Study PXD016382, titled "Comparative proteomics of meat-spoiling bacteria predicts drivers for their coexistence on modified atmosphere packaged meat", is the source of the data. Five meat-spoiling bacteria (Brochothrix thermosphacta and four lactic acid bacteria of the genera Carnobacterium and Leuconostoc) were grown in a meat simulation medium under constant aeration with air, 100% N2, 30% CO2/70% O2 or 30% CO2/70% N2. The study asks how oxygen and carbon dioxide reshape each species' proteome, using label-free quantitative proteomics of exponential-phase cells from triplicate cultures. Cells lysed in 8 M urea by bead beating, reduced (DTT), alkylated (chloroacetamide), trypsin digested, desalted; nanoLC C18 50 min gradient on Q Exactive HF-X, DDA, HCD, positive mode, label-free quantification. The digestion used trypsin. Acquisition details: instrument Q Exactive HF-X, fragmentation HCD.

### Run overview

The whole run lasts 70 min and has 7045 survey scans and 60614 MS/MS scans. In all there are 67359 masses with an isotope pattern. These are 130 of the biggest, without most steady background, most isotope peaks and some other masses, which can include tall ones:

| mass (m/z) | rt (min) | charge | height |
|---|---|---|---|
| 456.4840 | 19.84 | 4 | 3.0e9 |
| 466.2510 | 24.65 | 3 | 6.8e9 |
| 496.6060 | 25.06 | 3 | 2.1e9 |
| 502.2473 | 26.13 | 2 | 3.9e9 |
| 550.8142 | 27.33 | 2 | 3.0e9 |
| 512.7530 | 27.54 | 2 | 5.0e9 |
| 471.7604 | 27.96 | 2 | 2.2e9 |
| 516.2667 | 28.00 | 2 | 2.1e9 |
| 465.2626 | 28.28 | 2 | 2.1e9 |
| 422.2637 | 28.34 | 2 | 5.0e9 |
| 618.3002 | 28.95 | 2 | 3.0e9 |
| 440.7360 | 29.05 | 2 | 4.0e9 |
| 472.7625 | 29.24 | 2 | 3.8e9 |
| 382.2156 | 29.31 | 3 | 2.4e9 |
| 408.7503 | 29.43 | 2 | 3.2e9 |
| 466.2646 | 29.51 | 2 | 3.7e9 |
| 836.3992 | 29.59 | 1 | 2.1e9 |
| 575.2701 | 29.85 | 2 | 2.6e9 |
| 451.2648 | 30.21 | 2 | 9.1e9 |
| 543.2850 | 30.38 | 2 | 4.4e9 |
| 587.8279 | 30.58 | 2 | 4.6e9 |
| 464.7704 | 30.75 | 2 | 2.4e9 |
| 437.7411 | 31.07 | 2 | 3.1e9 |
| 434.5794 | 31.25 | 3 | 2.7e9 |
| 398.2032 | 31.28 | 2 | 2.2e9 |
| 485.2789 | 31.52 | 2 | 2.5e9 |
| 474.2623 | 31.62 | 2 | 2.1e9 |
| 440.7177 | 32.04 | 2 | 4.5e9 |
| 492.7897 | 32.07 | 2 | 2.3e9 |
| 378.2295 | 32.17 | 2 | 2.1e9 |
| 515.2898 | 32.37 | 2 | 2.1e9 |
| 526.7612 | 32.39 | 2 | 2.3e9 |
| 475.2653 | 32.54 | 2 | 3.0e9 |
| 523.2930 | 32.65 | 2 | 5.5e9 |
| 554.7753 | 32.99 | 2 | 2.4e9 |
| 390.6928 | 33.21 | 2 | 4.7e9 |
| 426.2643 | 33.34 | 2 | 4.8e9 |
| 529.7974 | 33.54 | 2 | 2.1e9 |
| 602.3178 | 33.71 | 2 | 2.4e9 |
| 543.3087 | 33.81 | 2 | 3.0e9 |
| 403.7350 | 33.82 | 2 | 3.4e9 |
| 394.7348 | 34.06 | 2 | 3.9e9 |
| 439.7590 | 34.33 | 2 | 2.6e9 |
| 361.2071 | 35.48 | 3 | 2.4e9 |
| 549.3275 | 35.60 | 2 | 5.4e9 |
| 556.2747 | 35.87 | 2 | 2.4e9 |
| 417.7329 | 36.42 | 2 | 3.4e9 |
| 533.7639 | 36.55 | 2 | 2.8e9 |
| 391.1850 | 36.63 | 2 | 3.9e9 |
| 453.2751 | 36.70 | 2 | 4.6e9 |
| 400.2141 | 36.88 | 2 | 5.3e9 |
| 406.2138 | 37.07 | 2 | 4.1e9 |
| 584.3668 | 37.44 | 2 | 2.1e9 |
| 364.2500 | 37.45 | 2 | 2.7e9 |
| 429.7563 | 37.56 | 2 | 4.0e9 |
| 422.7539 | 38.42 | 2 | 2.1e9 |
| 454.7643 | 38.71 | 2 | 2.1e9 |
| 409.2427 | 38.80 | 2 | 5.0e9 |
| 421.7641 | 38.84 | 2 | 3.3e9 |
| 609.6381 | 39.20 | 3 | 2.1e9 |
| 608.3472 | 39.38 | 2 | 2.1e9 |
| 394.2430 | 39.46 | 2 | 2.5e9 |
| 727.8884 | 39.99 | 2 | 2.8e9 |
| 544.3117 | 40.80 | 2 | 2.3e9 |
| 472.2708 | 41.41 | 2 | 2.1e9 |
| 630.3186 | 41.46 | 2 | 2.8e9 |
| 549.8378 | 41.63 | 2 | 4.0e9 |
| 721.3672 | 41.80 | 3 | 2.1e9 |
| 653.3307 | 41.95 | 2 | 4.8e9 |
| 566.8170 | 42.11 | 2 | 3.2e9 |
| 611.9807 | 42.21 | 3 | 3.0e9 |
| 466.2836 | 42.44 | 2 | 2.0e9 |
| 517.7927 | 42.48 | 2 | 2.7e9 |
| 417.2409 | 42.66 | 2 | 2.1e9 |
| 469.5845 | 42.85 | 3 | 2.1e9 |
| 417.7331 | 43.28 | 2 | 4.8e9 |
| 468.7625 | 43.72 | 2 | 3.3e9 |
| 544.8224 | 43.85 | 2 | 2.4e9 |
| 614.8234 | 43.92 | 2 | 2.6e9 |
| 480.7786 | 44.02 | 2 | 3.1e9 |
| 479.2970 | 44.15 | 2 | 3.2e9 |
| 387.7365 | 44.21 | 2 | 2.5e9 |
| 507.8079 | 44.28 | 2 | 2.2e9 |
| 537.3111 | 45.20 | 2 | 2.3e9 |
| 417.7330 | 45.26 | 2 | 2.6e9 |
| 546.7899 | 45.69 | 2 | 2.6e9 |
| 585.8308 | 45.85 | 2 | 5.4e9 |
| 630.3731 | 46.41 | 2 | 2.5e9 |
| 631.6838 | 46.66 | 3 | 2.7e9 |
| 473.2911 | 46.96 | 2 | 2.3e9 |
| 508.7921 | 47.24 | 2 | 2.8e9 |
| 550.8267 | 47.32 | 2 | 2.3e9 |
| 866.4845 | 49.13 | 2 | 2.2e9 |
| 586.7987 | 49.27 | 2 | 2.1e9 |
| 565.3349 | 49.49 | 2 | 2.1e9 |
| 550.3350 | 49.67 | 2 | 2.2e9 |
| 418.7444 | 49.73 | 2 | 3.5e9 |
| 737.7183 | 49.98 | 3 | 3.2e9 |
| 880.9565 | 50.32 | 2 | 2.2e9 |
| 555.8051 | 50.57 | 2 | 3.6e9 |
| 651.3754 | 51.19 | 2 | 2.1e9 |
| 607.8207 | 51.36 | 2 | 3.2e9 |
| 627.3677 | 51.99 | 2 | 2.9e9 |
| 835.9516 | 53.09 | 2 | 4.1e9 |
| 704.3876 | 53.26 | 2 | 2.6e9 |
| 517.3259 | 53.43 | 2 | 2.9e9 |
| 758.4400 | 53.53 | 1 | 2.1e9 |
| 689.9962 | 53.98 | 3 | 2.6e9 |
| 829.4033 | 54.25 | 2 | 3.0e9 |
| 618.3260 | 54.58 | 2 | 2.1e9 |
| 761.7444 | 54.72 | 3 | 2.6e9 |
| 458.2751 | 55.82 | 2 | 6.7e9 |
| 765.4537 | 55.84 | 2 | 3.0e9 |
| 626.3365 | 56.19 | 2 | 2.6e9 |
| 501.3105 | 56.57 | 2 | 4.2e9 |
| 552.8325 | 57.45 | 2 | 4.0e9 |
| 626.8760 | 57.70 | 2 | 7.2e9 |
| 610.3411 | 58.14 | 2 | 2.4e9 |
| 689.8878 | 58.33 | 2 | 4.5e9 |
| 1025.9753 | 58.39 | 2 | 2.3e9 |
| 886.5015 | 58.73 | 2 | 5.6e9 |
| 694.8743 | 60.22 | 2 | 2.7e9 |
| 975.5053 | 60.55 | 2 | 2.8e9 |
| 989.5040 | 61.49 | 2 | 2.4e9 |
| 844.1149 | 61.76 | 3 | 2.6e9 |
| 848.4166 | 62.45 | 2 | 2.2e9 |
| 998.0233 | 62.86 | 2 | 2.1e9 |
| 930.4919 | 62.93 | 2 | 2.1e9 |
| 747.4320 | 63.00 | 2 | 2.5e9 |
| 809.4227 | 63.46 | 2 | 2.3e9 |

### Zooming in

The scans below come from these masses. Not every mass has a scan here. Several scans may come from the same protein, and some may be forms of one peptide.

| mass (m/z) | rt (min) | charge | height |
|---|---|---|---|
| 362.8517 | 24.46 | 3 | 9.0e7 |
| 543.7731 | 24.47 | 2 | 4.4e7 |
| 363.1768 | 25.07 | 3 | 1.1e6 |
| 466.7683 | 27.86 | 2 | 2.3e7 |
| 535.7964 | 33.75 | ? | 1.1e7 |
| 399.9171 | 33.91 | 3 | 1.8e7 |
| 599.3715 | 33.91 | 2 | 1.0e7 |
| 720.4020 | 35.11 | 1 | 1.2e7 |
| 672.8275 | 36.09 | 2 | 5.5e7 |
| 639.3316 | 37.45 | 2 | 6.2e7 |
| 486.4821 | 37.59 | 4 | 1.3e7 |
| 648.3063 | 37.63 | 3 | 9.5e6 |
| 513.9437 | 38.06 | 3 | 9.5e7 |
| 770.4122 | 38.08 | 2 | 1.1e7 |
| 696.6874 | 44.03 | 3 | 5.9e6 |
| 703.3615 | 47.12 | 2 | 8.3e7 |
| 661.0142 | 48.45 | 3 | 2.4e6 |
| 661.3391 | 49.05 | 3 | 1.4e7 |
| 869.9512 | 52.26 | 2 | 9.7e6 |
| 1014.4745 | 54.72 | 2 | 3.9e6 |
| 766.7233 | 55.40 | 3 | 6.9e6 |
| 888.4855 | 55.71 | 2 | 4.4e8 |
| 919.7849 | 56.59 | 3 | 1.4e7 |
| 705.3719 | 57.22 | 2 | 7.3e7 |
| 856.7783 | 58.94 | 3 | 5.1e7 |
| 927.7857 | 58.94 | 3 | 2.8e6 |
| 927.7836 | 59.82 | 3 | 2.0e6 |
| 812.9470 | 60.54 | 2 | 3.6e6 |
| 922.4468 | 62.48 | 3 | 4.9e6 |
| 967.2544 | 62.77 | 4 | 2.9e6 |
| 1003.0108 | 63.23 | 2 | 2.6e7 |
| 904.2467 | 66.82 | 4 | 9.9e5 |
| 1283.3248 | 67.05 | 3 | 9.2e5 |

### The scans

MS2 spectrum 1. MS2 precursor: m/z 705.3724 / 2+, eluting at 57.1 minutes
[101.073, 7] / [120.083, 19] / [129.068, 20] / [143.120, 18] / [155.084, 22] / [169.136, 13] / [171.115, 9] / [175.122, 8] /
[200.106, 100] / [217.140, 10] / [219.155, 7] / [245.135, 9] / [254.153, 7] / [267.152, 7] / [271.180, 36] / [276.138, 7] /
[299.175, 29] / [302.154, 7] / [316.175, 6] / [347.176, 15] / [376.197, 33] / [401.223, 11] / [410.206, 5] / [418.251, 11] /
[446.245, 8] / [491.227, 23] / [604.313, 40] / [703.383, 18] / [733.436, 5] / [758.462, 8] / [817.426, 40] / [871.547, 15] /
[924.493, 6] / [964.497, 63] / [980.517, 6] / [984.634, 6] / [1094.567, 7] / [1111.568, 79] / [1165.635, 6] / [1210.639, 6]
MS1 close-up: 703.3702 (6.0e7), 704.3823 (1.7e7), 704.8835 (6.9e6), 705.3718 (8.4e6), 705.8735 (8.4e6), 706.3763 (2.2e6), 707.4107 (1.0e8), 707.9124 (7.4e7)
Putative peptide: GAAVFFNVLDSNR
Posterior probability: 99%
Source protein: Leucine--tRNA ligase (leuS, A0ABP2AZG6)
Peak annotations:
* 101.07 = a2
* 120.08 = imm(F)
* 129.07 = b2
* 143.12 = internal-AV-CO
* 171.12 = internal-AV
* 175.12 = y1
* 200.11 = b3
* 271.18 = a4
* 299.18 = b4
* 376.20 = y3
* 418.25 = a5
* 446.25 = b5
* 491.23 = y4
* 604.31 = y5
* 703.38 = y6
* 817.43 = y7
* 964.50 = y8
* 1111.57 = y9
* 1210.64 = y10

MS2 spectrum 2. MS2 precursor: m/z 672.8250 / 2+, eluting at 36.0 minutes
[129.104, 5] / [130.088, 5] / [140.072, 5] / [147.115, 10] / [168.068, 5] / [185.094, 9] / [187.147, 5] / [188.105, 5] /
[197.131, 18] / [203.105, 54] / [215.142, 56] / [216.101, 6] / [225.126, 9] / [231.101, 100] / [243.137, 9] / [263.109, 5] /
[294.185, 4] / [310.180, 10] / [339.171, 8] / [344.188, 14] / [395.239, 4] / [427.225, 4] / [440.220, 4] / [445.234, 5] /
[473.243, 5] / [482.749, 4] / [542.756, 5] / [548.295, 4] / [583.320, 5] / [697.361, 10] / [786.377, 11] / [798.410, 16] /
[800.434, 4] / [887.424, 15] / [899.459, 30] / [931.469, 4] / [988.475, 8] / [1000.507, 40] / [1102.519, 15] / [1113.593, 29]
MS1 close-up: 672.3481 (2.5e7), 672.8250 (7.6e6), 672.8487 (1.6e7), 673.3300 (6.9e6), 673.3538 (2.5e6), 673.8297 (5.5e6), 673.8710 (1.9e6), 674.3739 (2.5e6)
Putative peptide: EINTTDPTYYK
Posterior probability: 90%
Source protein: Leucine--tRNA ligase (leuS, A0ABP2AZG6)
Peak annotations:
* 129.10 = y1-H2O
* 130.09 = y1-NH3
* 147.12 = y1
* 215.14 = a2
* 225.13 = b2-H2O
* 243.14 = b2
* 310.18 = y2
* 339.17 = b3-H2O
* 440.22 = b4-H2O
* 473.24 = y3
* 542.76 = y9-H2O++
* 786.38 = y6
* 887.42 = y7
* 988.48 = y8
* 1102.52 = y9
Probable co-eluting peptide: TELTTTNSTTFK, charge 2, m/z 672.35; its peaks: b2 231.10, y2 294.19, b3 344.19, b4 445.23, y5 583.32, y6 697.36, y7 798.41, y8 899.46, y9 1000.51, y10 1113.59

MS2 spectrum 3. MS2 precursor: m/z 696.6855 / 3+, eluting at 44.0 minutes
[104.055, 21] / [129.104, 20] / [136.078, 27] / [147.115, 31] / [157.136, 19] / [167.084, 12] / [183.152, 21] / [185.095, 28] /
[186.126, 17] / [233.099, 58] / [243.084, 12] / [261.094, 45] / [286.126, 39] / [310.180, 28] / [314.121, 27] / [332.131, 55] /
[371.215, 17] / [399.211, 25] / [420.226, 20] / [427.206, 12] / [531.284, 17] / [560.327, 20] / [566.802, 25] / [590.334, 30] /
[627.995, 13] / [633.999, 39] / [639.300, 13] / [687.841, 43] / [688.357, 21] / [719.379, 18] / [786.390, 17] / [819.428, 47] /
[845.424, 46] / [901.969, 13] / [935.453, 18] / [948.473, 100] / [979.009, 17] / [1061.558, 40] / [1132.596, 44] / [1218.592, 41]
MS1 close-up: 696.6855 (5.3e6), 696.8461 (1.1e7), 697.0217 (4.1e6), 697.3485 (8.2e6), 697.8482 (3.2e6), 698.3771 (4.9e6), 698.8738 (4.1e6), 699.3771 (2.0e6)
Putative peptide: MGPLTQNKPWSEEGITGSR
Posterior probability: 90%
Source protein: Leucine--tRNA ligase (leuS, A0ABP2AZG6)
Peak annotations:
* 104.06 = imm(M)
* 286.13 = b3
* 371.22 = a4
* 399.21 = b4
* 420.23 = y4
* 590.33 = y6
* 634.00 = y17+++
* 719.38 = y7
* 786.39 = y14-NH3++
* 845.42 = y15++
* 901.97 = y16++
* 935.45 = y9
* 948.47 = b18-H2O++
* 979.01 = y18++
* 1218.59 = y11

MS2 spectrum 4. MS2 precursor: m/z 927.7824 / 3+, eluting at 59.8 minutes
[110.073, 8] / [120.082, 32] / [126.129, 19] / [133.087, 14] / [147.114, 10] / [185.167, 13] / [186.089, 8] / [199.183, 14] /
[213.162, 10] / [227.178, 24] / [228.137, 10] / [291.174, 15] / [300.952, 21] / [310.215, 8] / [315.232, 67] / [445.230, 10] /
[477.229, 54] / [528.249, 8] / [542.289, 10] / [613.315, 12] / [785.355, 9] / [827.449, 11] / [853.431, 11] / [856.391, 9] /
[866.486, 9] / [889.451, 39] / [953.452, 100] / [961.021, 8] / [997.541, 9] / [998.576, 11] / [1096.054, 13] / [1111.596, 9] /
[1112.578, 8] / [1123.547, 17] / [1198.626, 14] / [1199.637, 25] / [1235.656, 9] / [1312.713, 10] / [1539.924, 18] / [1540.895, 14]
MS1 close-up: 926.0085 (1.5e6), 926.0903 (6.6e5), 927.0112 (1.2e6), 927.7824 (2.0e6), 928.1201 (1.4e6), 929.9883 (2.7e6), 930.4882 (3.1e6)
Putative peptide: ANGFNVLHPMGWDAFGLPAEQYAM(+15.99)K picked at isotope +1
Posterior probability: 90%
Source protein: Leucine--tRNA ligase (leuS, A0ABP2AZG6)
Peak annotations:
* 110.07 = imm(H)
* 120.08 = imm(F)
* 147.11 = y1
* 186.09 = b2
* 445.23 = y8-CH4SO++
* 477.23 = y8++
* 528.25 = y4
* 785.36 = y6
* 853.43 = b8
* 856.39 = y7
* 889.45 = y8-CH4SO
* 953.45 = y8
* 1123.55 = y10

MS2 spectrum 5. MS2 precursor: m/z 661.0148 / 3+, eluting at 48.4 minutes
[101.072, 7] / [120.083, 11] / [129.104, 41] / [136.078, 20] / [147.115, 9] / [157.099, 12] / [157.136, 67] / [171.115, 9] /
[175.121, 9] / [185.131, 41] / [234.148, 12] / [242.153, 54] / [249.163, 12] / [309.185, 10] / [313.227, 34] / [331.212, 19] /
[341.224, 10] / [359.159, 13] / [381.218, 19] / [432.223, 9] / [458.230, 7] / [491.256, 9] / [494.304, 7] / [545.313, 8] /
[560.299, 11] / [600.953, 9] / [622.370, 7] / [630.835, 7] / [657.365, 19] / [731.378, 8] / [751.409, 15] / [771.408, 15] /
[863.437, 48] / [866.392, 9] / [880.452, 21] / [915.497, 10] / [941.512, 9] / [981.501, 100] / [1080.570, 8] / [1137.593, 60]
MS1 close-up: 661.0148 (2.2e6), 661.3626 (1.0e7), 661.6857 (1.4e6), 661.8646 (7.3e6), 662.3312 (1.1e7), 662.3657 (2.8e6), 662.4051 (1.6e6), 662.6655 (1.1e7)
Putative peptide: DKTGVFTGAYGINPINGEK
Posterior probability: 90%
Source protein: Leucine--tRNA ligase (leuS, A0ABP2AZG6)
Peak annotations:
* 120.08 = imm(F)
* 129.10 = y1-H2O
* 136.08 = imm(Y)
* 147.12 = y1
* 560.30 = y5
* 657.37 = y6
* 731.38 = b7-H2O
* 771.41 = y7
* 941.51 = y9
Probable co-eluting peptide: ALGVTEEQIFSK, charge 2, m/z 661.36; its peaks: b2 185.13, y2 234.15, b3 242.15, b4 341.22, y3 381.22, y4 494.30, y6 751.41, y7 880.45, y8 981.50, y9 1080.57, y10 1137.59

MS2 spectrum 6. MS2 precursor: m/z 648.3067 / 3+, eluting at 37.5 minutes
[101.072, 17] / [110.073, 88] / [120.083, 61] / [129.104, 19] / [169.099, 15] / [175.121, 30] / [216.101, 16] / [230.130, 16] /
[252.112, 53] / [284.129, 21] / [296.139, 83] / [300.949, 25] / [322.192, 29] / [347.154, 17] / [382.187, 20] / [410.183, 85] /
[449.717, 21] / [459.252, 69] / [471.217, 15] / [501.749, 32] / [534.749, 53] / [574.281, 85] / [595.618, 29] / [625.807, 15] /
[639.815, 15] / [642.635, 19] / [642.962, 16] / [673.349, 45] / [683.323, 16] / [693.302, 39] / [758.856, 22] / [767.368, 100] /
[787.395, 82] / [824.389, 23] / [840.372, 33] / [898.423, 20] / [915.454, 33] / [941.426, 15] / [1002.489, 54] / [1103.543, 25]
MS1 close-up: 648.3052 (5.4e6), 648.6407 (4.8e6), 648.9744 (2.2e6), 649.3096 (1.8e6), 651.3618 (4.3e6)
Putative peptide: TGHNPADFTSQNVDHFR
Posterior probability: 99%
Source protein: Leucine--tRNA ligase (leuS, A0ABP2AZG6)
Peak annotations:
* 101.07 = imm(Q)
* 110.07 = imm(H)
* 120.08 = imm(F)
* 169.10 = internal-PA
* 175.12 = y1
* 216.10 = internal-SQ
* 230.13 = y3++
* 252.11 = internal-HN
* 284.13 = internal-PAD
* 296.14 = b3
* 322.19 = y2
* 347.15 = b7++
* 382.19 = a4
* 410.18 = b4
* 449.72 = y7-NH3++
* 459.25 = y3
* 471.22 = b9++
* 501.75 = y8++
* 574.28 = y4
* 595.62 = y15+++
* 625.81 = y10++
* 642.64 = p-NH3+++
* 673.35 = y5
* 683.32 = y11++
* 693.30 = b7
* 758.86 = y13-NH3++
* 767.37 = y13++
* 787.40 = y6
* 824.39 = y14++
* 840.37 = b8
* 898.42 = y7-NH3
* 915.45 = y7
* 941.43 = b9
* 1002.49 = y8
* 1103.54 = y9

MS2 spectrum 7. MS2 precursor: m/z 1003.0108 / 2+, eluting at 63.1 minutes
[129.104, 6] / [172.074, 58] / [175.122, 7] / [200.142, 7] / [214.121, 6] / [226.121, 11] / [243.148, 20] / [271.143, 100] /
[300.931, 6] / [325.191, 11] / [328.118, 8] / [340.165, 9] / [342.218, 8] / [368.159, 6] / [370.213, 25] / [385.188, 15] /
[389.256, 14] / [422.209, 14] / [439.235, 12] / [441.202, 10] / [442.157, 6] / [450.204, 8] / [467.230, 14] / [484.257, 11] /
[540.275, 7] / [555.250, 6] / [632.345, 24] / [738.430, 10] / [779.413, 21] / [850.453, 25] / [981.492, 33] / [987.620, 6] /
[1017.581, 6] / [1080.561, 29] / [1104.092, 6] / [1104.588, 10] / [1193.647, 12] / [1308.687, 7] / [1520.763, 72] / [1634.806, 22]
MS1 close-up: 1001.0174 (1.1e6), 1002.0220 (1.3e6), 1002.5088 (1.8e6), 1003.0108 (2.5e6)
Putative peptide: GNVVNPDDIVMAFGADTLR picked at isotope +1
Posterior probability: 99%
Source protein: Leucine--tRNA ligase (leuS, A0ABP2AZG6)
Peak annotations:
* 172.07 = b2
* 175.12 = y1
* 214.12 = internal-NV
* 243.15 = a3
* 271.14 = b3
* 328.12 = internal-PDD
* 342.22 = a4
* 370.21 = b4
* 389.26 = y3
* 441.20 = internal-PDDI
* 467.23 = b5-NH3
* 484.26 = b5
* 540.28 = internal-PDDIV
* 632.35 = y6
* 779.41 = y7
* 850.45 = y8
* 981.49 = y9
* 1080.56 = y10
* 1193.65 = y11
* 1308.69 = y12
* 1520.76 = y14
* 1634.81 = y15

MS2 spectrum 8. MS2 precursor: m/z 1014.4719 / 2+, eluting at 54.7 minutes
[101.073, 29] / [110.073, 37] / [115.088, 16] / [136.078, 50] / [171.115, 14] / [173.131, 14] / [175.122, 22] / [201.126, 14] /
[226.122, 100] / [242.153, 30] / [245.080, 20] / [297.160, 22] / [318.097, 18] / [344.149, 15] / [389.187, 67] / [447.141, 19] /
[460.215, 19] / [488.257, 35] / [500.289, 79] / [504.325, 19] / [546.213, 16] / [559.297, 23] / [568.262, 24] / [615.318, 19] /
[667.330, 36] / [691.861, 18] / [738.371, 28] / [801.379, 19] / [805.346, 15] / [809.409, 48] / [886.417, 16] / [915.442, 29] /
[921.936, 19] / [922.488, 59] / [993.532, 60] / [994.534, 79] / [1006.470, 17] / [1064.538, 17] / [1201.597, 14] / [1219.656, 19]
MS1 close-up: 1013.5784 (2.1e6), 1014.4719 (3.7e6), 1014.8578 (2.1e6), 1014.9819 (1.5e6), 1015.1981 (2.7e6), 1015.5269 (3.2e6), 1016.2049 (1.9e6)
Putative peptide: GLAYESNM(+15.99)MVNWDPIDR picked at isotope +1
Posterior probability: 45%
Alternatives: GLAYESNMM(+15.99)VNWDPIDR picked at isotope +1, 35%
Source protein: Leucine--tRNA ligase (leuS, A0ABP2AZG6)
Peak annotations under the best match:
* 136.08 = imm(Y)
* 171.12 = b2
* 175.12 = y1
* 242.15 = b3
* 500.29 = y4
* 615.32 = y5
* 915.44 = y7

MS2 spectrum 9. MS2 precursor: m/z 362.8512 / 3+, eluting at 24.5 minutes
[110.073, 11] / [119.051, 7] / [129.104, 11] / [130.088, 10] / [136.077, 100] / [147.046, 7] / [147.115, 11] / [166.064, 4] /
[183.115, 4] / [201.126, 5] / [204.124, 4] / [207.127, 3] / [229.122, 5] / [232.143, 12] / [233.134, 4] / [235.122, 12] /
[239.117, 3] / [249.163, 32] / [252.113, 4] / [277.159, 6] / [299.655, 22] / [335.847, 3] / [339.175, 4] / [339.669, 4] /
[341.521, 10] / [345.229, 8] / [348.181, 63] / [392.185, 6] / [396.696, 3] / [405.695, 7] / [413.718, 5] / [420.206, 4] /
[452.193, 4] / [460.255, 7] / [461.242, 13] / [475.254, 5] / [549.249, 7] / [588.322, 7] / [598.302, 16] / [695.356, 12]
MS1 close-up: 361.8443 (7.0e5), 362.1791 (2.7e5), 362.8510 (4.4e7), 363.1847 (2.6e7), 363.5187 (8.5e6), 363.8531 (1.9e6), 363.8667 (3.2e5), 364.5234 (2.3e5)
Putative peptide: YIDPHNAEK
Posterior probability: 99%
Source protein: Leucine--tRNA ligase (leuS, A0ABP2AZG6)
Peak annotations:
* 110.07 = imm(H)
* 129.10 = y1-H2O
* 130.09 = y1-NH3
* 136.08 = imm(Y)
* 147.12 = y1
* 201.13 = internal-ID-CO
* 207.13 = internal-PH-CO
* 229.12 = internal-ID
* 235.12 = internal-PH
* 249.16 = a2
* 252.11 = internal-HN
* 277.16 = b2
* 299.66 = y5++
* 339.18 = y6-H2O++
* 339.67 = y6-NH3++
* 348.18 = y6++
* 392.19 = b3
* 405.70 = y7++
* 420.21 = internal-PHNA
* 452.19 = internal-HNAE
* 461.24 = y4
* 549.25 = internal-PHNAE
* 598.30 = y5
* 695.36 = y6

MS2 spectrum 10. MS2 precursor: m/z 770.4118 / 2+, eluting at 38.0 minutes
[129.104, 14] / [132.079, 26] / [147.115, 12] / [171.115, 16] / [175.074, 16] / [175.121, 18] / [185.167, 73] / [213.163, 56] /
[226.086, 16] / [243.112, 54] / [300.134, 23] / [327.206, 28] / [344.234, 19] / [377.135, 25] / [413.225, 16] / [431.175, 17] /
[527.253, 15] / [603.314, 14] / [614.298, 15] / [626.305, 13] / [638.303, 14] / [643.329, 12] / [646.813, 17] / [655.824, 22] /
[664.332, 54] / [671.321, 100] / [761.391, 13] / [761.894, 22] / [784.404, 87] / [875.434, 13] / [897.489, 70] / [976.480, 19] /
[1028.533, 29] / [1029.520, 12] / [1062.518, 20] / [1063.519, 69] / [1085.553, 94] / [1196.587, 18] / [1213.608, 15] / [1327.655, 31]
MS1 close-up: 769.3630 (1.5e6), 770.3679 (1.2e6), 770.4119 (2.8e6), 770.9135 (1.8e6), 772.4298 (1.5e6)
Putative peptide: LVNQGMILGSNHEK
Posterior probability: 99%
Source protein: Leucine--tRNA ligase (leuS, A0ABP2AZG6)
Peak annotations:
* 129.10 = y1-H2O
* 147.12 = y1
* 171.12 = internal-LG
* 185.17 = a2
* 213.16 = b2
* 243.11 = internal-NQ
* 300.13 = internal-NQG
* 327.21 = b3
* 413.23 = y3
* 431.18 = internal-NQGM
* 614.30 = y5
* 626.31 = b6-NH3
* 643.33 = b6
* 655.82 = y12-NH3++
* 664.33 = y12++
* 671.32 = y6
* 761.89 = p-NH3++
* 784.40 = y7
* 897.49 = y8
* 1028.53 = y9
* 1085.55 = y10
* 1196.59 = y11-NH3
* 1213.61 = y11
* 1327.66 = y12

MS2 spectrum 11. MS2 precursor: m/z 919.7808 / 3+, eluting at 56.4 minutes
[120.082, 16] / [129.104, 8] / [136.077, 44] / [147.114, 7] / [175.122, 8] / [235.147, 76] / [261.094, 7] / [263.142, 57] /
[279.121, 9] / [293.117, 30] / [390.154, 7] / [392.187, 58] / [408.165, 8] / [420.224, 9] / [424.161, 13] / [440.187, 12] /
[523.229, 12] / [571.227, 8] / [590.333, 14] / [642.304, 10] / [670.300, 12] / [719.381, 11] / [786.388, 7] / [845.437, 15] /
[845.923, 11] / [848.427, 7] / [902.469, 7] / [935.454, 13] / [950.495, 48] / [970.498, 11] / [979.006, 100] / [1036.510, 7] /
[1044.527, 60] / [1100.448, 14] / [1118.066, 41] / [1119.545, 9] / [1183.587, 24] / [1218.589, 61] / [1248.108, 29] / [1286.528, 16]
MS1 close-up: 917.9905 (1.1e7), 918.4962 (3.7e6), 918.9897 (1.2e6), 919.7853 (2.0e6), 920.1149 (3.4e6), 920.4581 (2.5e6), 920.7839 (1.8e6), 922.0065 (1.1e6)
Compared with scan 3, the neutral mass is about 669.29 Da heavier. Shared peaks include scan 3's y4, y6, y7, y9, y11 and y18++.
Putative peptide: VYEMFMGPLTQNKPWSEEGITGSR
Posterior probability: 99%
Source protein: Leucine--tRNA ligase (leuS, A0ABP2AZG6)
Peak annotations:
* 120.08 = imm(F)
* 136.08 = imm(Y)
* 175.12 = y1
* 235.15 = a2
* 261.09 = internal-EM
* 263.14 = b2
* 279.12 = internal-MF
* 293.12 = internal-YE
* 390.15 = internal-EMF-H2O
* 392.19 = b3
* 408.17 = internal-EMF
* 420.22 = y4
* 424.16 = internal-YEM
* 523.23 = b4
* 571.23 = internal-YEMF
* 590.33 = y6
* 642.30 = a5
* 670.30 = b5
* 719.38 = y7
* 786.39 = y14-NH3++
* 848.43 = y8
* 935.45 = y9
* 950.50 = y17++
* 970.50 = y18-NH3++
* 979.01 = y18++
* 1044.53 = y19++
* 1118.07 = y20++
* 1183.59 = y21++
* 1218.59 = y11
* 1248.11 = y22++

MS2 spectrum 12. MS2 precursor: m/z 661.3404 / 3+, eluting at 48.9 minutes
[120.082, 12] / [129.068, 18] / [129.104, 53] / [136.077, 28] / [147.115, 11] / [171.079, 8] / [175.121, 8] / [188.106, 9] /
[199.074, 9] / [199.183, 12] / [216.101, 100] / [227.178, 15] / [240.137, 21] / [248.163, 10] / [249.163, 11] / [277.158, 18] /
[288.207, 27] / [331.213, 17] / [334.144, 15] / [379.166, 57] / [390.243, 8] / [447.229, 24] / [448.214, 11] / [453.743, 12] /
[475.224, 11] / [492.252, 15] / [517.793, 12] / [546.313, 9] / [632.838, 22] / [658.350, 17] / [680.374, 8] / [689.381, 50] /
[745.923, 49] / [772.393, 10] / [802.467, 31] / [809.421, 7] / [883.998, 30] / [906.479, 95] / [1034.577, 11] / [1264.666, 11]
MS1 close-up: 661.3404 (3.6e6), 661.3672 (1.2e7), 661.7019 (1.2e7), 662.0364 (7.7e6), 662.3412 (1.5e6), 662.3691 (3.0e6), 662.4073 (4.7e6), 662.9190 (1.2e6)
Putative peptide: DKTGVFTGAYGINPIN(+0.98)GEK
Posterior probability: 45%
Source protein: Leucine--tRNA ligase (leuS, A0ABP2AZG6), if the peptide is right
Peak annotations:
* 120.08 = imm(F)
* 129.10 = y1-H2O
* 136.08 = imm(Y)
* 147.12 = y1
* 658.35 = y6
* 772.39 = y7

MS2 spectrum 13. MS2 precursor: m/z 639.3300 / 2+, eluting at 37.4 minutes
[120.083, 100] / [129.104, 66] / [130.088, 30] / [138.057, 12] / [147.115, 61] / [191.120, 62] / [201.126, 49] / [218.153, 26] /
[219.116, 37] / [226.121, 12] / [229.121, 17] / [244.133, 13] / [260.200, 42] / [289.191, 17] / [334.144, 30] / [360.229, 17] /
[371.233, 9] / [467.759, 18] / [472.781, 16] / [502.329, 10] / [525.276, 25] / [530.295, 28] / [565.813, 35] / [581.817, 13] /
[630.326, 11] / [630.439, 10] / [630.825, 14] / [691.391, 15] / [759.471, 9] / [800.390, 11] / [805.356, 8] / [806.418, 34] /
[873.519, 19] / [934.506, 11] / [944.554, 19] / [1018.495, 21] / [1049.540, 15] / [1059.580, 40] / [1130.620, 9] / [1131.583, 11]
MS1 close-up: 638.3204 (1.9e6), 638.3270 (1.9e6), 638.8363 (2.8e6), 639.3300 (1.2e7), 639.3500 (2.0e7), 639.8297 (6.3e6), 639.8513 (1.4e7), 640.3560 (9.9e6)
Putative peptide: DLDKDSMIAAAK
Posterior probability: 99%
Source protein: Leucine--tRNA ligase (leuS, A0ABP2AZG6)
Peak annotations:
* 129.10 = y1-H2O
* 130.09 = y1-NH3
* 147.12 = y1
* 201.13 = a2
* 218.15 = y2
* 229.12 = b2
* 289.19 = y3
* 360.23 = y4
* 467.76 = y9++
* 525.28 = y10++
* 581.82 = y11++
* 630.33 = p-H2O++
* 630.83 = p-NH3++
* 691.39 = y7
* 805.36 = b7
* 806.42 = y8
* 934.51 = y9
* 1049.54 = y10
Probable co-eluting peptide: FADANEKLEIK, charge 2, m/z 639.35; its peaks: b2 219.12, y2 260.20, b3 334.14, y4 502.33, y6 759.47, y7 873.52, y8 944.55, b9 1018.50, y9 1059.58, y10 1130.62, b10 1131.58

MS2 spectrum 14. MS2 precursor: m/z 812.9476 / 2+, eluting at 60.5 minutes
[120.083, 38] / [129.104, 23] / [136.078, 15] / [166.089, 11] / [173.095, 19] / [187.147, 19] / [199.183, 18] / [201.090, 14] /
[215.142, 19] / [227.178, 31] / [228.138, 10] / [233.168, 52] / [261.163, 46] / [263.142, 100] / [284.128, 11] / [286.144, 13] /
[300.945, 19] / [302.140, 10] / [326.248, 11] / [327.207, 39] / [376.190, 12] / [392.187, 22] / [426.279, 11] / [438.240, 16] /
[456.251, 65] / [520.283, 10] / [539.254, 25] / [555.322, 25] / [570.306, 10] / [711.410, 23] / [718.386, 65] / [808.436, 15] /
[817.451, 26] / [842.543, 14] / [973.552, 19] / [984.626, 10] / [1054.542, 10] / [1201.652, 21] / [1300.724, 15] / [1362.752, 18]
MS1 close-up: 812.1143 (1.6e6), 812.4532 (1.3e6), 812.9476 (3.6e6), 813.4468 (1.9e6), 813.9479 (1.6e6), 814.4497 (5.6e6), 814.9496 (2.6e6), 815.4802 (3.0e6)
Putative peptide: FLYDLGVVPTKEPF
Posterior probability: 70%
Alternatives: FLYDIGVVPTKEPF, 30%
Source protein: Leucine--tRNA ligase (leuS, A0ABP2AZG6)
Peak annotations under the best match:
* 120.08 = imm(F)
* 136.08 = imm(Y)
* 166.09 = y1
* 233.17 = a2
* 261.16 = b2
* 263.14 = y2
* 286.14 = internal-DLG
* 327.21 = internal-PTK
* 392.19 = y3
* 426.28 = internal-VPTK
* 456.25 = internal-PTKE
* 520.28 = y4
* 539.25 = b4
* 718.39 = y6
* 808.44 = b7
* 817.45 = y7
* 973.55 = y9
* 1201.65 = y11
* 1362.75 = b12

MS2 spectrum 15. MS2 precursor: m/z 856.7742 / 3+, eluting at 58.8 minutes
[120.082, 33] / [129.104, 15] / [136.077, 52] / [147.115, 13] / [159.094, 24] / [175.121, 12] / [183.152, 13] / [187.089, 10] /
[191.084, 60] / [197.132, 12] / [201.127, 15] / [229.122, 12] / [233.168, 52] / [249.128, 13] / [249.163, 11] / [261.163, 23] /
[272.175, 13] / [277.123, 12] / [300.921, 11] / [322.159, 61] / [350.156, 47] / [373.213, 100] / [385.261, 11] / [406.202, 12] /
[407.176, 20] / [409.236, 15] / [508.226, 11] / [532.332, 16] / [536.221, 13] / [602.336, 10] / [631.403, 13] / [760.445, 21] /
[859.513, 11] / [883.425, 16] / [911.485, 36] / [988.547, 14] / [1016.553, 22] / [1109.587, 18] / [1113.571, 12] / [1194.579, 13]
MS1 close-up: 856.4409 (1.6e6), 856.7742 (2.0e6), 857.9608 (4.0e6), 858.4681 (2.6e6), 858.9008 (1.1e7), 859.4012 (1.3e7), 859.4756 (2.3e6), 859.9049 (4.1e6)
Putative peptide: YWGEPIPVIHWEDGTTTLVPEK picked at isotope +1
Posterior probability: 90%
Source protein: Leucine--tRNA ligase (leuS, A0ABP2AZG6)
Peak annotations:
* 129.10 = y1-H2O
* 136.08 = imm(Y)
* 147.12 = y1
* 159.09 = imm(W)
* 197.13 = internal-PV
* 322.16 = a2
* 350.16 = b2
* 373.21 = y3
* 407.18 = b3
* 508.23 = a4
* 536.22 = b4
* 911.49 = y16++
* 1016.55 = y18++
* 1109.59 = y20++

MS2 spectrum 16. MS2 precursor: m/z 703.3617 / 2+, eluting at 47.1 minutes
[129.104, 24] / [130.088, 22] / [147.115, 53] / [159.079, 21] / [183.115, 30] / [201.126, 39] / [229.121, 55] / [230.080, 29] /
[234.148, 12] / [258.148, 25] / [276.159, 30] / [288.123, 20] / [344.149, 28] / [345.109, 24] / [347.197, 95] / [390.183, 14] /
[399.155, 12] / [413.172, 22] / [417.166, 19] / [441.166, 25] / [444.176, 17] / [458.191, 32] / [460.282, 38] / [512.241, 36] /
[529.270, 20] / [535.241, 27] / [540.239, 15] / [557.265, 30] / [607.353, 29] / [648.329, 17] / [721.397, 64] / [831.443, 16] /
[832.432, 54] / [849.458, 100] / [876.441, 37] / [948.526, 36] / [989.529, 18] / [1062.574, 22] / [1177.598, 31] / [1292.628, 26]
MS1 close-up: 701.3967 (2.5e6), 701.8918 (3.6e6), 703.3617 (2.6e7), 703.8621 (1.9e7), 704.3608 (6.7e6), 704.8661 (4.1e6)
Putative peptide: LDDNVQNFIAEK
Posterior probability: 99%
Source protein: Leucine--tRNA ligase (leuS, A0ABP2AZG6)
Peak annotations:
* 129.10 = y1-H2O
* 130.09 = y1-NH3
* 147.12 = y1
* 201.13 = a2
* 229.12 = b2
* 230.08 = internal-DN
* 258.15 = y2-H2O
* 276.16 = y2
* 344.15 = b3
* 345.11 = internal-DDN
* 347.20 = y3
* 390.18 = internal-QNF
* 441.17 = b4-NH3
* 444.18 = internal-DDNV
* 458.19 = b4
* 460.28 = y4
* 529.27 = a5
* 540.24 = b5-NH3
* 557.27 = b5
* 607.35 = y5
* 721.40 = y6
* 831.44 = y7-H2O
* 832.43 = y7-NH3
* 849.46 = y7
* 948.53 = y8
* 1062.57 = y9
* 1177.60 = y10
* 1292.63 = y11
Probable co-eluting peptide: TGEEIDLIADDSK, charge 2, m/z 703.35; its peaks: b2 159.08, y2 234.15, b3 288.12, b4 417.17, y5 535.24, y6 648.33, y8 876.44, y9 989.53

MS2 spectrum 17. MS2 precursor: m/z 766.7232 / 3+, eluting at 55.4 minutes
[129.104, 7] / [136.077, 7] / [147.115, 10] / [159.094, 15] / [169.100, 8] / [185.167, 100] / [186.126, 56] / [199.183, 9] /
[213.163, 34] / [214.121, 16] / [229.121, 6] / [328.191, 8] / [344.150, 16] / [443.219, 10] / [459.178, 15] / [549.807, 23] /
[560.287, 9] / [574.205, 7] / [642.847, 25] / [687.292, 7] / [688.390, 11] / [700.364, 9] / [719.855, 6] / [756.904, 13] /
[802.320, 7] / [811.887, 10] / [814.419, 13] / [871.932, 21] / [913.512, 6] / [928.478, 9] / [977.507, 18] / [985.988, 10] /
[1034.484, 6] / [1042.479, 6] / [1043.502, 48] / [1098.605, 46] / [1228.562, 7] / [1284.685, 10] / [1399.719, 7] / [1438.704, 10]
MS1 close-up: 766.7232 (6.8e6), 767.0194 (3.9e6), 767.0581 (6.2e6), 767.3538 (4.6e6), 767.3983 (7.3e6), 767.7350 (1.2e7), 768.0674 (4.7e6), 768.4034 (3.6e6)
Putative peptide: LVDDLDDLDWPEAIKEQQR
Posterior probability: 99%
Source protein: Leucine--tRNA ligase (leuS, A0ABP2AZG6)
Peak annotations:
* 159.09 = imm(W)
* 185.17 = a2
* 213.16 = b2
* 229.12 = internal-DL
* 328.19 = b3
* 344.15 = internal-DDL
* 443.22 = b4
* 459.18 = internal-DDLD
* 549.81 = y9++
* 560.29 = y4
* 642.85 = y10++
* 688.39 = y5
* 700.36 = y11++
* 756.90 = y12++
* 814.42 = y13++
* 871.93 = y14++
* 928.48 = y15++
* 985.99 = y16++
* 1043.50 = y17++
* 1098.61 = y9
* 1284.69 = y10
* 1399.72 = y11

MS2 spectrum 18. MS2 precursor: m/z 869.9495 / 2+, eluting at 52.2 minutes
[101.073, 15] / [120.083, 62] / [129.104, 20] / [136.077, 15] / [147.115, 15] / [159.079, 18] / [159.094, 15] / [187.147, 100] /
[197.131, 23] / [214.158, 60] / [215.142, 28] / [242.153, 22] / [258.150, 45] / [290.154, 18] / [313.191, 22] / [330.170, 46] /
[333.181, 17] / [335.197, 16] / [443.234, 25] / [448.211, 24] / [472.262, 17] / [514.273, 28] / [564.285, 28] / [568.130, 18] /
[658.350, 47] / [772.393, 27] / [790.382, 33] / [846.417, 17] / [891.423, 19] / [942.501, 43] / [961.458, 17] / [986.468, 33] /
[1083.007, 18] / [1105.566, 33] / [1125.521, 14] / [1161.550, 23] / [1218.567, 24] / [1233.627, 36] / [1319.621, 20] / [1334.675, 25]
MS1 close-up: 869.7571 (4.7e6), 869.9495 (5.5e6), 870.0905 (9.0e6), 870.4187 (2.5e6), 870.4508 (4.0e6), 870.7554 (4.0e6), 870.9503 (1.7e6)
Putative peptide: TGVFTGAYGINPIN(+0.98)GEK
Posterior probability: 99%
Source protein: Leucine--tRNA ligase (leuS, A0ABP2AZG6)
Peak annotations:
* 120.08 = imm(F)
* 129.10 = y1-H2O
* 136.08 = imm(Y)
* 147.12 = y1
* 159.08 = b2
* 258.15 = b3
* 333.18 = y3
* 448.21 = y4
* 658.35 = y6
* 772.39 = y7
* 942.50 = y9
* 1105.57 = y10
* 1233.63 = y12
* 1334.68 = y13

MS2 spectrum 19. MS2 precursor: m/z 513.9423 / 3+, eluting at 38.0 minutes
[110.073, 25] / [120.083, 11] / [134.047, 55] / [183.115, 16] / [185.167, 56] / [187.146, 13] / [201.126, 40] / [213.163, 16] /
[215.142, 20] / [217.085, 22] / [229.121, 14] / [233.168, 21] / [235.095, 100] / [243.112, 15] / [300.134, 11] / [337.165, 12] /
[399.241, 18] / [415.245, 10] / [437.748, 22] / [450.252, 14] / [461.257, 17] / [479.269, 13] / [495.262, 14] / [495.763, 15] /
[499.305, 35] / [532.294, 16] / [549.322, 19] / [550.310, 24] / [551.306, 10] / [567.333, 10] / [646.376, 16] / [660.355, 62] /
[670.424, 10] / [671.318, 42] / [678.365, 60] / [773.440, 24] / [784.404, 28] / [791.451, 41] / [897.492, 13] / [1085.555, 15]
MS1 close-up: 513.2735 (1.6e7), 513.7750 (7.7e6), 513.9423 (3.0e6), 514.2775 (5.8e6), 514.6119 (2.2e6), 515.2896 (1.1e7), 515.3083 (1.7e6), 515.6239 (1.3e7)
The same neutral mass as scan 10, at another charge and at about the same time. The peaks in common include that scan's b2, y6, y7, y8 and y10.
Putative peptide: LVNQGMILGSNHEK
Posterior probability: 90%
Source protein: Leucine--tRNA ligase (leuS, A0ABP2AZG6)
Peak annotations:
* 110.07 = imm(H)
* 185.17 = a2
* 213.16 = b2
* 300.13 = internal-NQG
* 415.25 = internal-GMIL
* 495.26 = b5-NH3
* 671.32 = y6
* 784.40 = y7
* 897.49 = y8
* 1085.56 = y10

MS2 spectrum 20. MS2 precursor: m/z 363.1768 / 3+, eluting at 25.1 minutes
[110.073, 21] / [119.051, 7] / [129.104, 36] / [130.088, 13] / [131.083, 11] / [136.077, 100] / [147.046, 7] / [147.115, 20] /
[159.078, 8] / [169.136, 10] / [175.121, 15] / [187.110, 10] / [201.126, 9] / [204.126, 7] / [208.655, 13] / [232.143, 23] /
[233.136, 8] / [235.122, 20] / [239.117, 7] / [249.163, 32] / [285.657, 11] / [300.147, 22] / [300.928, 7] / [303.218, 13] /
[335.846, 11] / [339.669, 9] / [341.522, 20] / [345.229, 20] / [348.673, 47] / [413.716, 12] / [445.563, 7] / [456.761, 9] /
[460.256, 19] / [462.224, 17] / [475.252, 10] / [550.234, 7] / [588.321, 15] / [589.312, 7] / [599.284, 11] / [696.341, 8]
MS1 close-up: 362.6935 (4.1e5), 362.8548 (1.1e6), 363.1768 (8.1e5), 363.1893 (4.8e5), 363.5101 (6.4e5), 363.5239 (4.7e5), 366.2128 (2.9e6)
Against scan 9, this peptide measures about 0.98 Da heavier. Shared peaks include scan 9's y1. Moved by the same mass, divided by the ion's charge: that scan's y4 to 462.22, y5 to 599.28, y5++ to 300.15, y6 to 696.34, y6++ to 348.67.
Putative peptide: YIDPHN(+0.98)AEK
Posterior probability: 95%
Source protein: Leucine--tRNA ligase (leuS, A0ABP2AZG6)
Peak annotations:
* 110.07 = imm(H)
* 129.10 = y1-H2O
* 130.09 = y1-NH3
* 136.08 = imm(Y)
* 147.12 = y1
* 235.12 = internal-PH
* 249.16 = a2
* 300.15 = y5++
* 339.67 = y6-H2O++
* 348.67 = y6++
* 462.22 = y4
* 550.23 = internal-PHN(+0.98)AE
* 599.28 = y5
* 696.34 = y6

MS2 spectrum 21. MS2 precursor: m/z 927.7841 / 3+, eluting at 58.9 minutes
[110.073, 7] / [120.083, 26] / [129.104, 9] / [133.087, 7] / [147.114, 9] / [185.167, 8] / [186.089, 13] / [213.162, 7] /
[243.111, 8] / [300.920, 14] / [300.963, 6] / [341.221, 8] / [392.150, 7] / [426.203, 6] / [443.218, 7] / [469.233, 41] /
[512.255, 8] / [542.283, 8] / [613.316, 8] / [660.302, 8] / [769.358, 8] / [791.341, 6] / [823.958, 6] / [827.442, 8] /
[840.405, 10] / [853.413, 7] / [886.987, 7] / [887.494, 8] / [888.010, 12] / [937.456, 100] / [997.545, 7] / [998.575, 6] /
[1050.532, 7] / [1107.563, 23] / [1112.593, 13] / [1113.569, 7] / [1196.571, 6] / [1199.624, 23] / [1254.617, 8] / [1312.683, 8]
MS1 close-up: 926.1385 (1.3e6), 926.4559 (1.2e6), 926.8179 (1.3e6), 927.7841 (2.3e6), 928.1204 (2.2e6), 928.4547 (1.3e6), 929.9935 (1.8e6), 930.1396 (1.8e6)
Putative peptide: ANGFNVLHPM(+15.99)GWDAFGLPAEQYAMK picked at isotope +1
Posterior probability: 60%
Alternatives: ANGFNVLHPMGW(+15.99)DAFGLPAEQYAMK picked at isotope +1, 15%; ANGFN(+0.98)VLHPM(+15.99)GWDAFGLPAEQYAMK, 10%
Source protein: Leucine--tRNA ligase (leuS, A0ABP2AZG6)
Peak annotations under the best match:
* 110.07 = imm(H)
* 120.08 = imm(F)
* 129.10 = y1-H2O
* 147.11 = y1
* 185.17 = internal-VL-CO
* 186.09 = b2
* 213.16 = internal-VL
* 243.11 = b3
* 426.20 = internal-PAEQ
* 469.23 = y8++
* 512.26 = y4
* 660.30 = internal-PAEQYA
* 769.36 = y6
* 840.41 = y7
* 937.46 = y8
* 1050.53 = y9
* 1107.56 = y10
* 1254.62 = y11

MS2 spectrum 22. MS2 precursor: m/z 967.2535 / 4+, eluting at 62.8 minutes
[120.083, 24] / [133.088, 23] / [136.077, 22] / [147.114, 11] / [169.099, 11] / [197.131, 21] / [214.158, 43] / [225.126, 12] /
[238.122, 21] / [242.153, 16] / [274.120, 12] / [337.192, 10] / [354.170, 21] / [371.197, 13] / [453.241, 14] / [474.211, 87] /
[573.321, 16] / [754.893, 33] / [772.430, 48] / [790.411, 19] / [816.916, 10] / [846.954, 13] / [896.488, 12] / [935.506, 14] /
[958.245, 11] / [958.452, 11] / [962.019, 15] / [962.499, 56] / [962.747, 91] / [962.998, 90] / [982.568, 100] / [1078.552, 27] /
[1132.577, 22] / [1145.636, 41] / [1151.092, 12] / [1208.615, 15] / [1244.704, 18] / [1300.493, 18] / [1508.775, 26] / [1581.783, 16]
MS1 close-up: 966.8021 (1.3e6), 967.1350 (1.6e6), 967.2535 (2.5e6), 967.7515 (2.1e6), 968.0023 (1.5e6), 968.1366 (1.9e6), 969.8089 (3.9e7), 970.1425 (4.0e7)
Putative peptide: QIEVYTTRPDTLFGASYMVLAPEHQLVDEIATEK picked at isotope +1
Posterior probability: 90%
Source protein: Leucine--tRNA ligase (leuS, A0ABP2AZG6)
Peak annotations:
* 120.08 = imm(F)
* 136.08 = imm(Y)
* 147.11 = y1
* 169.10 = internal-AP
* 214.16 = a2
* 225.13 = b2-NH3
* 242.15 = b2
* 354.17 = b3-NH3
* 371.20 = b3
* 453.24 = b4-NH3
* 754.89 = y13++
* 790.41 = y14++
* 846.95 = y15++
* 896.49 = y16++
* 962.50 = p-H2O++++
* 962.75 = p-NH3++++
* 963.00 = p-NH3++++ 13C
* 1078.55 = y19-NH3++
* 1132.58 = y30+++
* 1151.09 = y21++
* 1208.62 = y32+++
* 1508.78 = y13

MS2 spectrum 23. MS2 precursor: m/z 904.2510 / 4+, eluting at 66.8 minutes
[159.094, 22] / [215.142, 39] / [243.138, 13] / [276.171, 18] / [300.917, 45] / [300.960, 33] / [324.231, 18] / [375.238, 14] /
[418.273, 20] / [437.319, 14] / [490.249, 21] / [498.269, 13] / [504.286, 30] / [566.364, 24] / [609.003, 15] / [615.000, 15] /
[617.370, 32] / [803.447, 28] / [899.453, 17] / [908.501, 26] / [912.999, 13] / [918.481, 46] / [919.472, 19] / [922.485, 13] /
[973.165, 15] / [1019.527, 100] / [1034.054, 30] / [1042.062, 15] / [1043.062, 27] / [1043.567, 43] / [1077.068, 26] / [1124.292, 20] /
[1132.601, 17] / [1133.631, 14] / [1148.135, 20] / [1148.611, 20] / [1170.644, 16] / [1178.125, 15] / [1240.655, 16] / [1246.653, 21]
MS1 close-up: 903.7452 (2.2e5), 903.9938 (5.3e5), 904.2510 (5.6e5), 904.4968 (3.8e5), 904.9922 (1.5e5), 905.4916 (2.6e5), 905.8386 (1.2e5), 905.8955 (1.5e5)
Putative peptide: ELPLLLPHATELRPSGSGESPLANLTDWLEVTR picked at isotope +2
Posterior probability: 90%
Source protein: Leucine--tRNA ligase (leuS, A0ABP2AZG6)
Peak annotations:
* 159.09 = imm(W)
* 215.14 = a2
* 243.14 = b2
* 276.17 = y2
* 324.23 = internal-LPL
* 375.24 = y3
* 437.32 = internal-LPLL
* 504.29 = y4
* 566.36 = b5
* 617.37 = y5
* 803.45 = y6
* 918.48 = y7
* 1019.53 = y8
* 1034.05 = b20-H2O++
* 1043.06 = b20++
* 1043.57 = b20++ 13C
* 1132.60 = y9
* 1148.14 = b22++
* 1240.66 = b24++
* 1246.65 = y10

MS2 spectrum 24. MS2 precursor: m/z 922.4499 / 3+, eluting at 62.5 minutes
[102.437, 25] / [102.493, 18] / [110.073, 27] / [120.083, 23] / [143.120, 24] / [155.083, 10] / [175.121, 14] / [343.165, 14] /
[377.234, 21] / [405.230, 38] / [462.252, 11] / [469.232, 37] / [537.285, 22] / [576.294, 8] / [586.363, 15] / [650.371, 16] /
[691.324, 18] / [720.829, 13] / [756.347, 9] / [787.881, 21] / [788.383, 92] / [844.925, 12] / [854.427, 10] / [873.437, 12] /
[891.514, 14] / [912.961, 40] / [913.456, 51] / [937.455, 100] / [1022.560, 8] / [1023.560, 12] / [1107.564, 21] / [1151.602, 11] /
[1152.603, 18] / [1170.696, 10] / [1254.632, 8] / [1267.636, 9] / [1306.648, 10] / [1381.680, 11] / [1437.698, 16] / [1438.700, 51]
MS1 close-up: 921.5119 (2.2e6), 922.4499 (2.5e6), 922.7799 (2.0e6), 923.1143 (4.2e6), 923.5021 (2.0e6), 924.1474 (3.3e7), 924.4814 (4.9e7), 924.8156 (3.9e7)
Putative peptide: AN(+0.98)GFNVLHPMGWDAFGLPAEQYAMK
Posterior probability: 50%
Source protein: Leucine--tRNA ligase (leuS, A0ABP2AZG6), if the peptide is right
Peak annotations:
* 110.07 = imm(H)
* 120.08 = imm(F)
* 469.23 = y8++
* 720.83 = b13++
* 756.35 = b14++
* 854.43 = b8
* 937.46 = y8
* 1107.56 = y10
* 1254.63 = y11

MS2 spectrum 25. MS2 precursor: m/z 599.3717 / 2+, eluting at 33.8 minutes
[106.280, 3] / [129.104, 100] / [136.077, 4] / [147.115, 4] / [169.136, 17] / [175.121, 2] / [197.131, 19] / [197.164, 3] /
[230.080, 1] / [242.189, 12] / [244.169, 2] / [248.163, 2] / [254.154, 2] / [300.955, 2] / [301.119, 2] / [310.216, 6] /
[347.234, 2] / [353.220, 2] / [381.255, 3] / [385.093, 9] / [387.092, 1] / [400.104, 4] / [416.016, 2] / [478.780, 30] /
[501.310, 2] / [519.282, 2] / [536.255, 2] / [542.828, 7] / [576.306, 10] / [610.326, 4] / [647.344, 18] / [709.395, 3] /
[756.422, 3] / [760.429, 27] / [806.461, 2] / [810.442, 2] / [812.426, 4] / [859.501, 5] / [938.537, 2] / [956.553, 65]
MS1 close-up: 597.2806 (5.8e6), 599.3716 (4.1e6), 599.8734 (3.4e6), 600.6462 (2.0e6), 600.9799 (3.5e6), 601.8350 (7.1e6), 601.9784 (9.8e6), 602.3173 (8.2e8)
Putative peptide: IKPVIAGGDVTK
Posterior probability: 99%
Source protein: Leucine--tRNA ligase (leuS, A0ABP2AZG6)
Peak annotations:
* 129.10 = y1-H2O
* 147.12 = y1
* 169.14 = internal-PV-CO
* 197.13 = internal-PV
* 230.08 = internal-GGD
* 242.19 = b2
* 248.16 = y2
* 301.12 = internal-AGGD
* 310.22 = internal-PVI
* 347.23 = y3
* 381.26 = internal-PVIA
* 478.78 = y10++
* 519.28 = y5
* 542.83 = y11++
* 576.31 = y6
* 647.34 = y7
* 760.43 = y8
* 859.50 = y9
* 938.54 = y10-H2O
* 956.55 = y10

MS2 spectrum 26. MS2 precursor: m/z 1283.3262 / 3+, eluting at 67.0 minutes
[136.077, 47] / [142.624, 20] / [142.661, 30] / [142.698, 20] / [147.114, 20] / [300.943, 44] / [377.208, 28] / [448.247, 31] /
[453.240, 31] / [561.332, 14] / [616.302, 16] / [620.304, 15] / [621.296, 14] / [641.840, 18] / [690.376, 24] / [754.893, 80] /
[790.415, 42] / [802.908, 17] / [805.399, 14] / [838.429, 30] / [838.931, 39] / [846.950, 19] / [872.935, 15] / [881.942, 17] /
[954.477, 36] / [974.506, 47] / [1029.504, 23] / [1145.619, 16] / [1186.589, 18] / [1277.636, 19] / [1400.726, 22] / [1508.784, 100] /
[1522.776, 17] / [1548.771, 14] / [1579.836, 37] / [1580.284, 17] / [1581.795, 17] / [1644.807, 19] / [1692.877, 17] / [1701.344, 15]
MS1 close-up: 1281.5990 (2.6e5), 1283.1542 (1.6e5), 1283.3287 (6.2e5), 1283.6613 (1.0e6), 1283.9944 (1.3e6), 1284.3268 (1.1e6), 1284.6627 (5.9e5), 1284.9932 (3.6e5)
Putative peptide: (-17.03)-QIEVYTTRPDTLFGASYMVLAPEHQLVDEIATEK
Posterior probability: 99%
Source protein: Leucine--tRNA ligase (leuS, A0ABP2AZG6)
Peak annotations:
* 136.08 = imm(Y)
* 147.11 = y1
* 377.21 = y3
* 448.25 = y4
* 453.24 = b4
* 561.33 = y5
* 616.30 = b5
* 641.84 = y11++
* 690.38 = y6
* 754.89 = y13++
* 790.42 = y14++
* 802.91 = b14++
* 805.40 = y7
* 838.43 = b15++
* 838.93 = b15++ 13C
* 846.95 = y15++
* 872.94 = b16-H2O++
* 881.94 = b16++
* 954.48 = b17-H2O++
* 974.51 = b8
* 1145.62 = y10
* 1186.59 = b10
* 1277.64 = p-NH3+++
* 1400.73 = b12
* 1508.78 = y13
* 1579.84 = y14
* 1692.88 = y15

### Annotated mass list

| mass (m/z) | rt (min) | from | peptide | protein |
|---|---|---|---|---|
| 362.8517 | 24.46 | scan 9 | YIDPHNAEK | leuS |
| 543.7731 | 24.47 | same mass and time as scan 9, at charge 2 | YIDPHNAEK | leuS |
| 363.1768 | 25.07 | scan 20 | YIDPHN(+0.98)AEK | leuS |
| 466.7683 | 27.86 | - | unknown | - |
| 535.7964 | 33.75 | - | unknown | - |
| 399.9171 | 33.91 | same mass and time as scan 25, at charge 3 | IKPVIAGGDVTK | leuS |
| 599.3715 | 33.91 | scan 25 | IKPVIAGGDVTK | leuS |
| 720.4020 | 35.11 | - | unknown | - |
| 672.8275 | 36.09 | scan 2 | EINTTDPTYYK | leuS |
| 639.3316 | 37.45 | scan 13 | DLDKDSMIAAAK | leuS |
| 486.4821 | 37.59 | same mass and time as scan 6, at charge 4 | TGHNPADFTSQNVDHFR | leuS |
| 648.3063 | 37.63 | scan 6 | TGHNPADFTSQNVDHFR | leuS |
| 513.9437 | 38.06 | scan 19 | LVNQGMILGSNHEK | leuS |
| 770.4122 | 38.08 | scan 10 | LVNQGMILGSNHEK | leuS |
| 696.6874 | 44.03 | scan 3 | MGPLTQNKPWSEEGITGSR | leuS |
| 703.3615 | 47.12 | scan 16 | LDDNVQNFIAEK | leuS |
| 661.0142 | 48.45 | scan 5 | DKTGVFTGAYGINPINGEK | leuS |
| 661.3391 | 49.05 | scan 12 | DKTGVFTGAYGINPIN(+0.98)GEK (only a guess) | leuS, if the peptide is right |
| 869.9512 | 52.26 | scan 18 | TGVFTGAYGINPIN(+0.98)GEK | leuS |
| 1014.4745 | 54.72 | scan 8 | GLAYESNM(+15.99)MVNWDPIDR picked at isotope +1 (site uncertain) | leuS |
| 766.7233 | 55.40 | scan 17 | LVDDLDDLDWPEAIKEQQR | leuS |
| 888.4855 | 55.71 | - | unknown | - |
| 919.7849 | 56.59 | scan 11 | VYEMFMGPLTQNKPWSEEGITGSR | leuS |
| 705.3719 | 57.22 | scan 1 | GAAVFFNVLDSNR | leuS |
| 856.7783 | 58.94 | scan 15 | YWGEPIPVIHWEDGTTTLVPEK picked at isotope +1 | leuS |
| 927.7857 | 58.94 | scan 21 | ANGFNVLHPM(+15.99)GWDAFGLPAEQYAMK picked at isotope +1 (modification uncertain) | leuS |
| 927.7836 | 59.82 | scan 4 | ANGFNVLHPMGWDAFGLPAEQYAM(+15.99)K picked at isotope +1 | leuS |
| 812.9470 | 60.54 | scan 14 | FLYDLGVVPTKEPF (I or L uncertain) | leuS |
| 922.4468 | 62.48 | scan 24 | AN(+0.98)GFNVLHPMGWDAFGLPAEQYAMK (uncertain) | leuS, if the peptide is right |
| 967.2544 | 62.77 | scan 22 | QIEVYTTRPDTLFGASYMVLAPEHQLVDEIATEK picked at isotope +1 | leuS |
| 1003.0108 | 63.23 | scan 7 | GNVVNPDDIVMAFGADTLR picked at isotope +1 | leuS |
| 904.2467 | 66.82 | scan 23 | ELPLLLPHATELRPSGSGESPLANLTDWLEVTR picked at isotope +2 | leuS |
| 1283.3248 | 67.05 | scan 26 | (-17.03)-QIEVYTTRPDTLFGASYMVLAPEHQLVDEIATEK | leuS |

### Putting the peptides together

- Scans 1, 2, 3, 4, 5, 6, 7, 8, 9, 10, 11, 13, 14, 15, 16, 17, 18, 19, 20, 21, 22, 23, 25 and 26: 20 peptides of Leucine--tRNA ligase (leuS, A0ABP2AZG6). These scans cover residues 67-108, 123-133, 146-162, 201-219, 227-273, 299-317, 356-367, 422-476, 502-510, 546-559, 562-575, 581-623 and 762-785 of its 803 residues. Scans 12 and 24 may belong here too.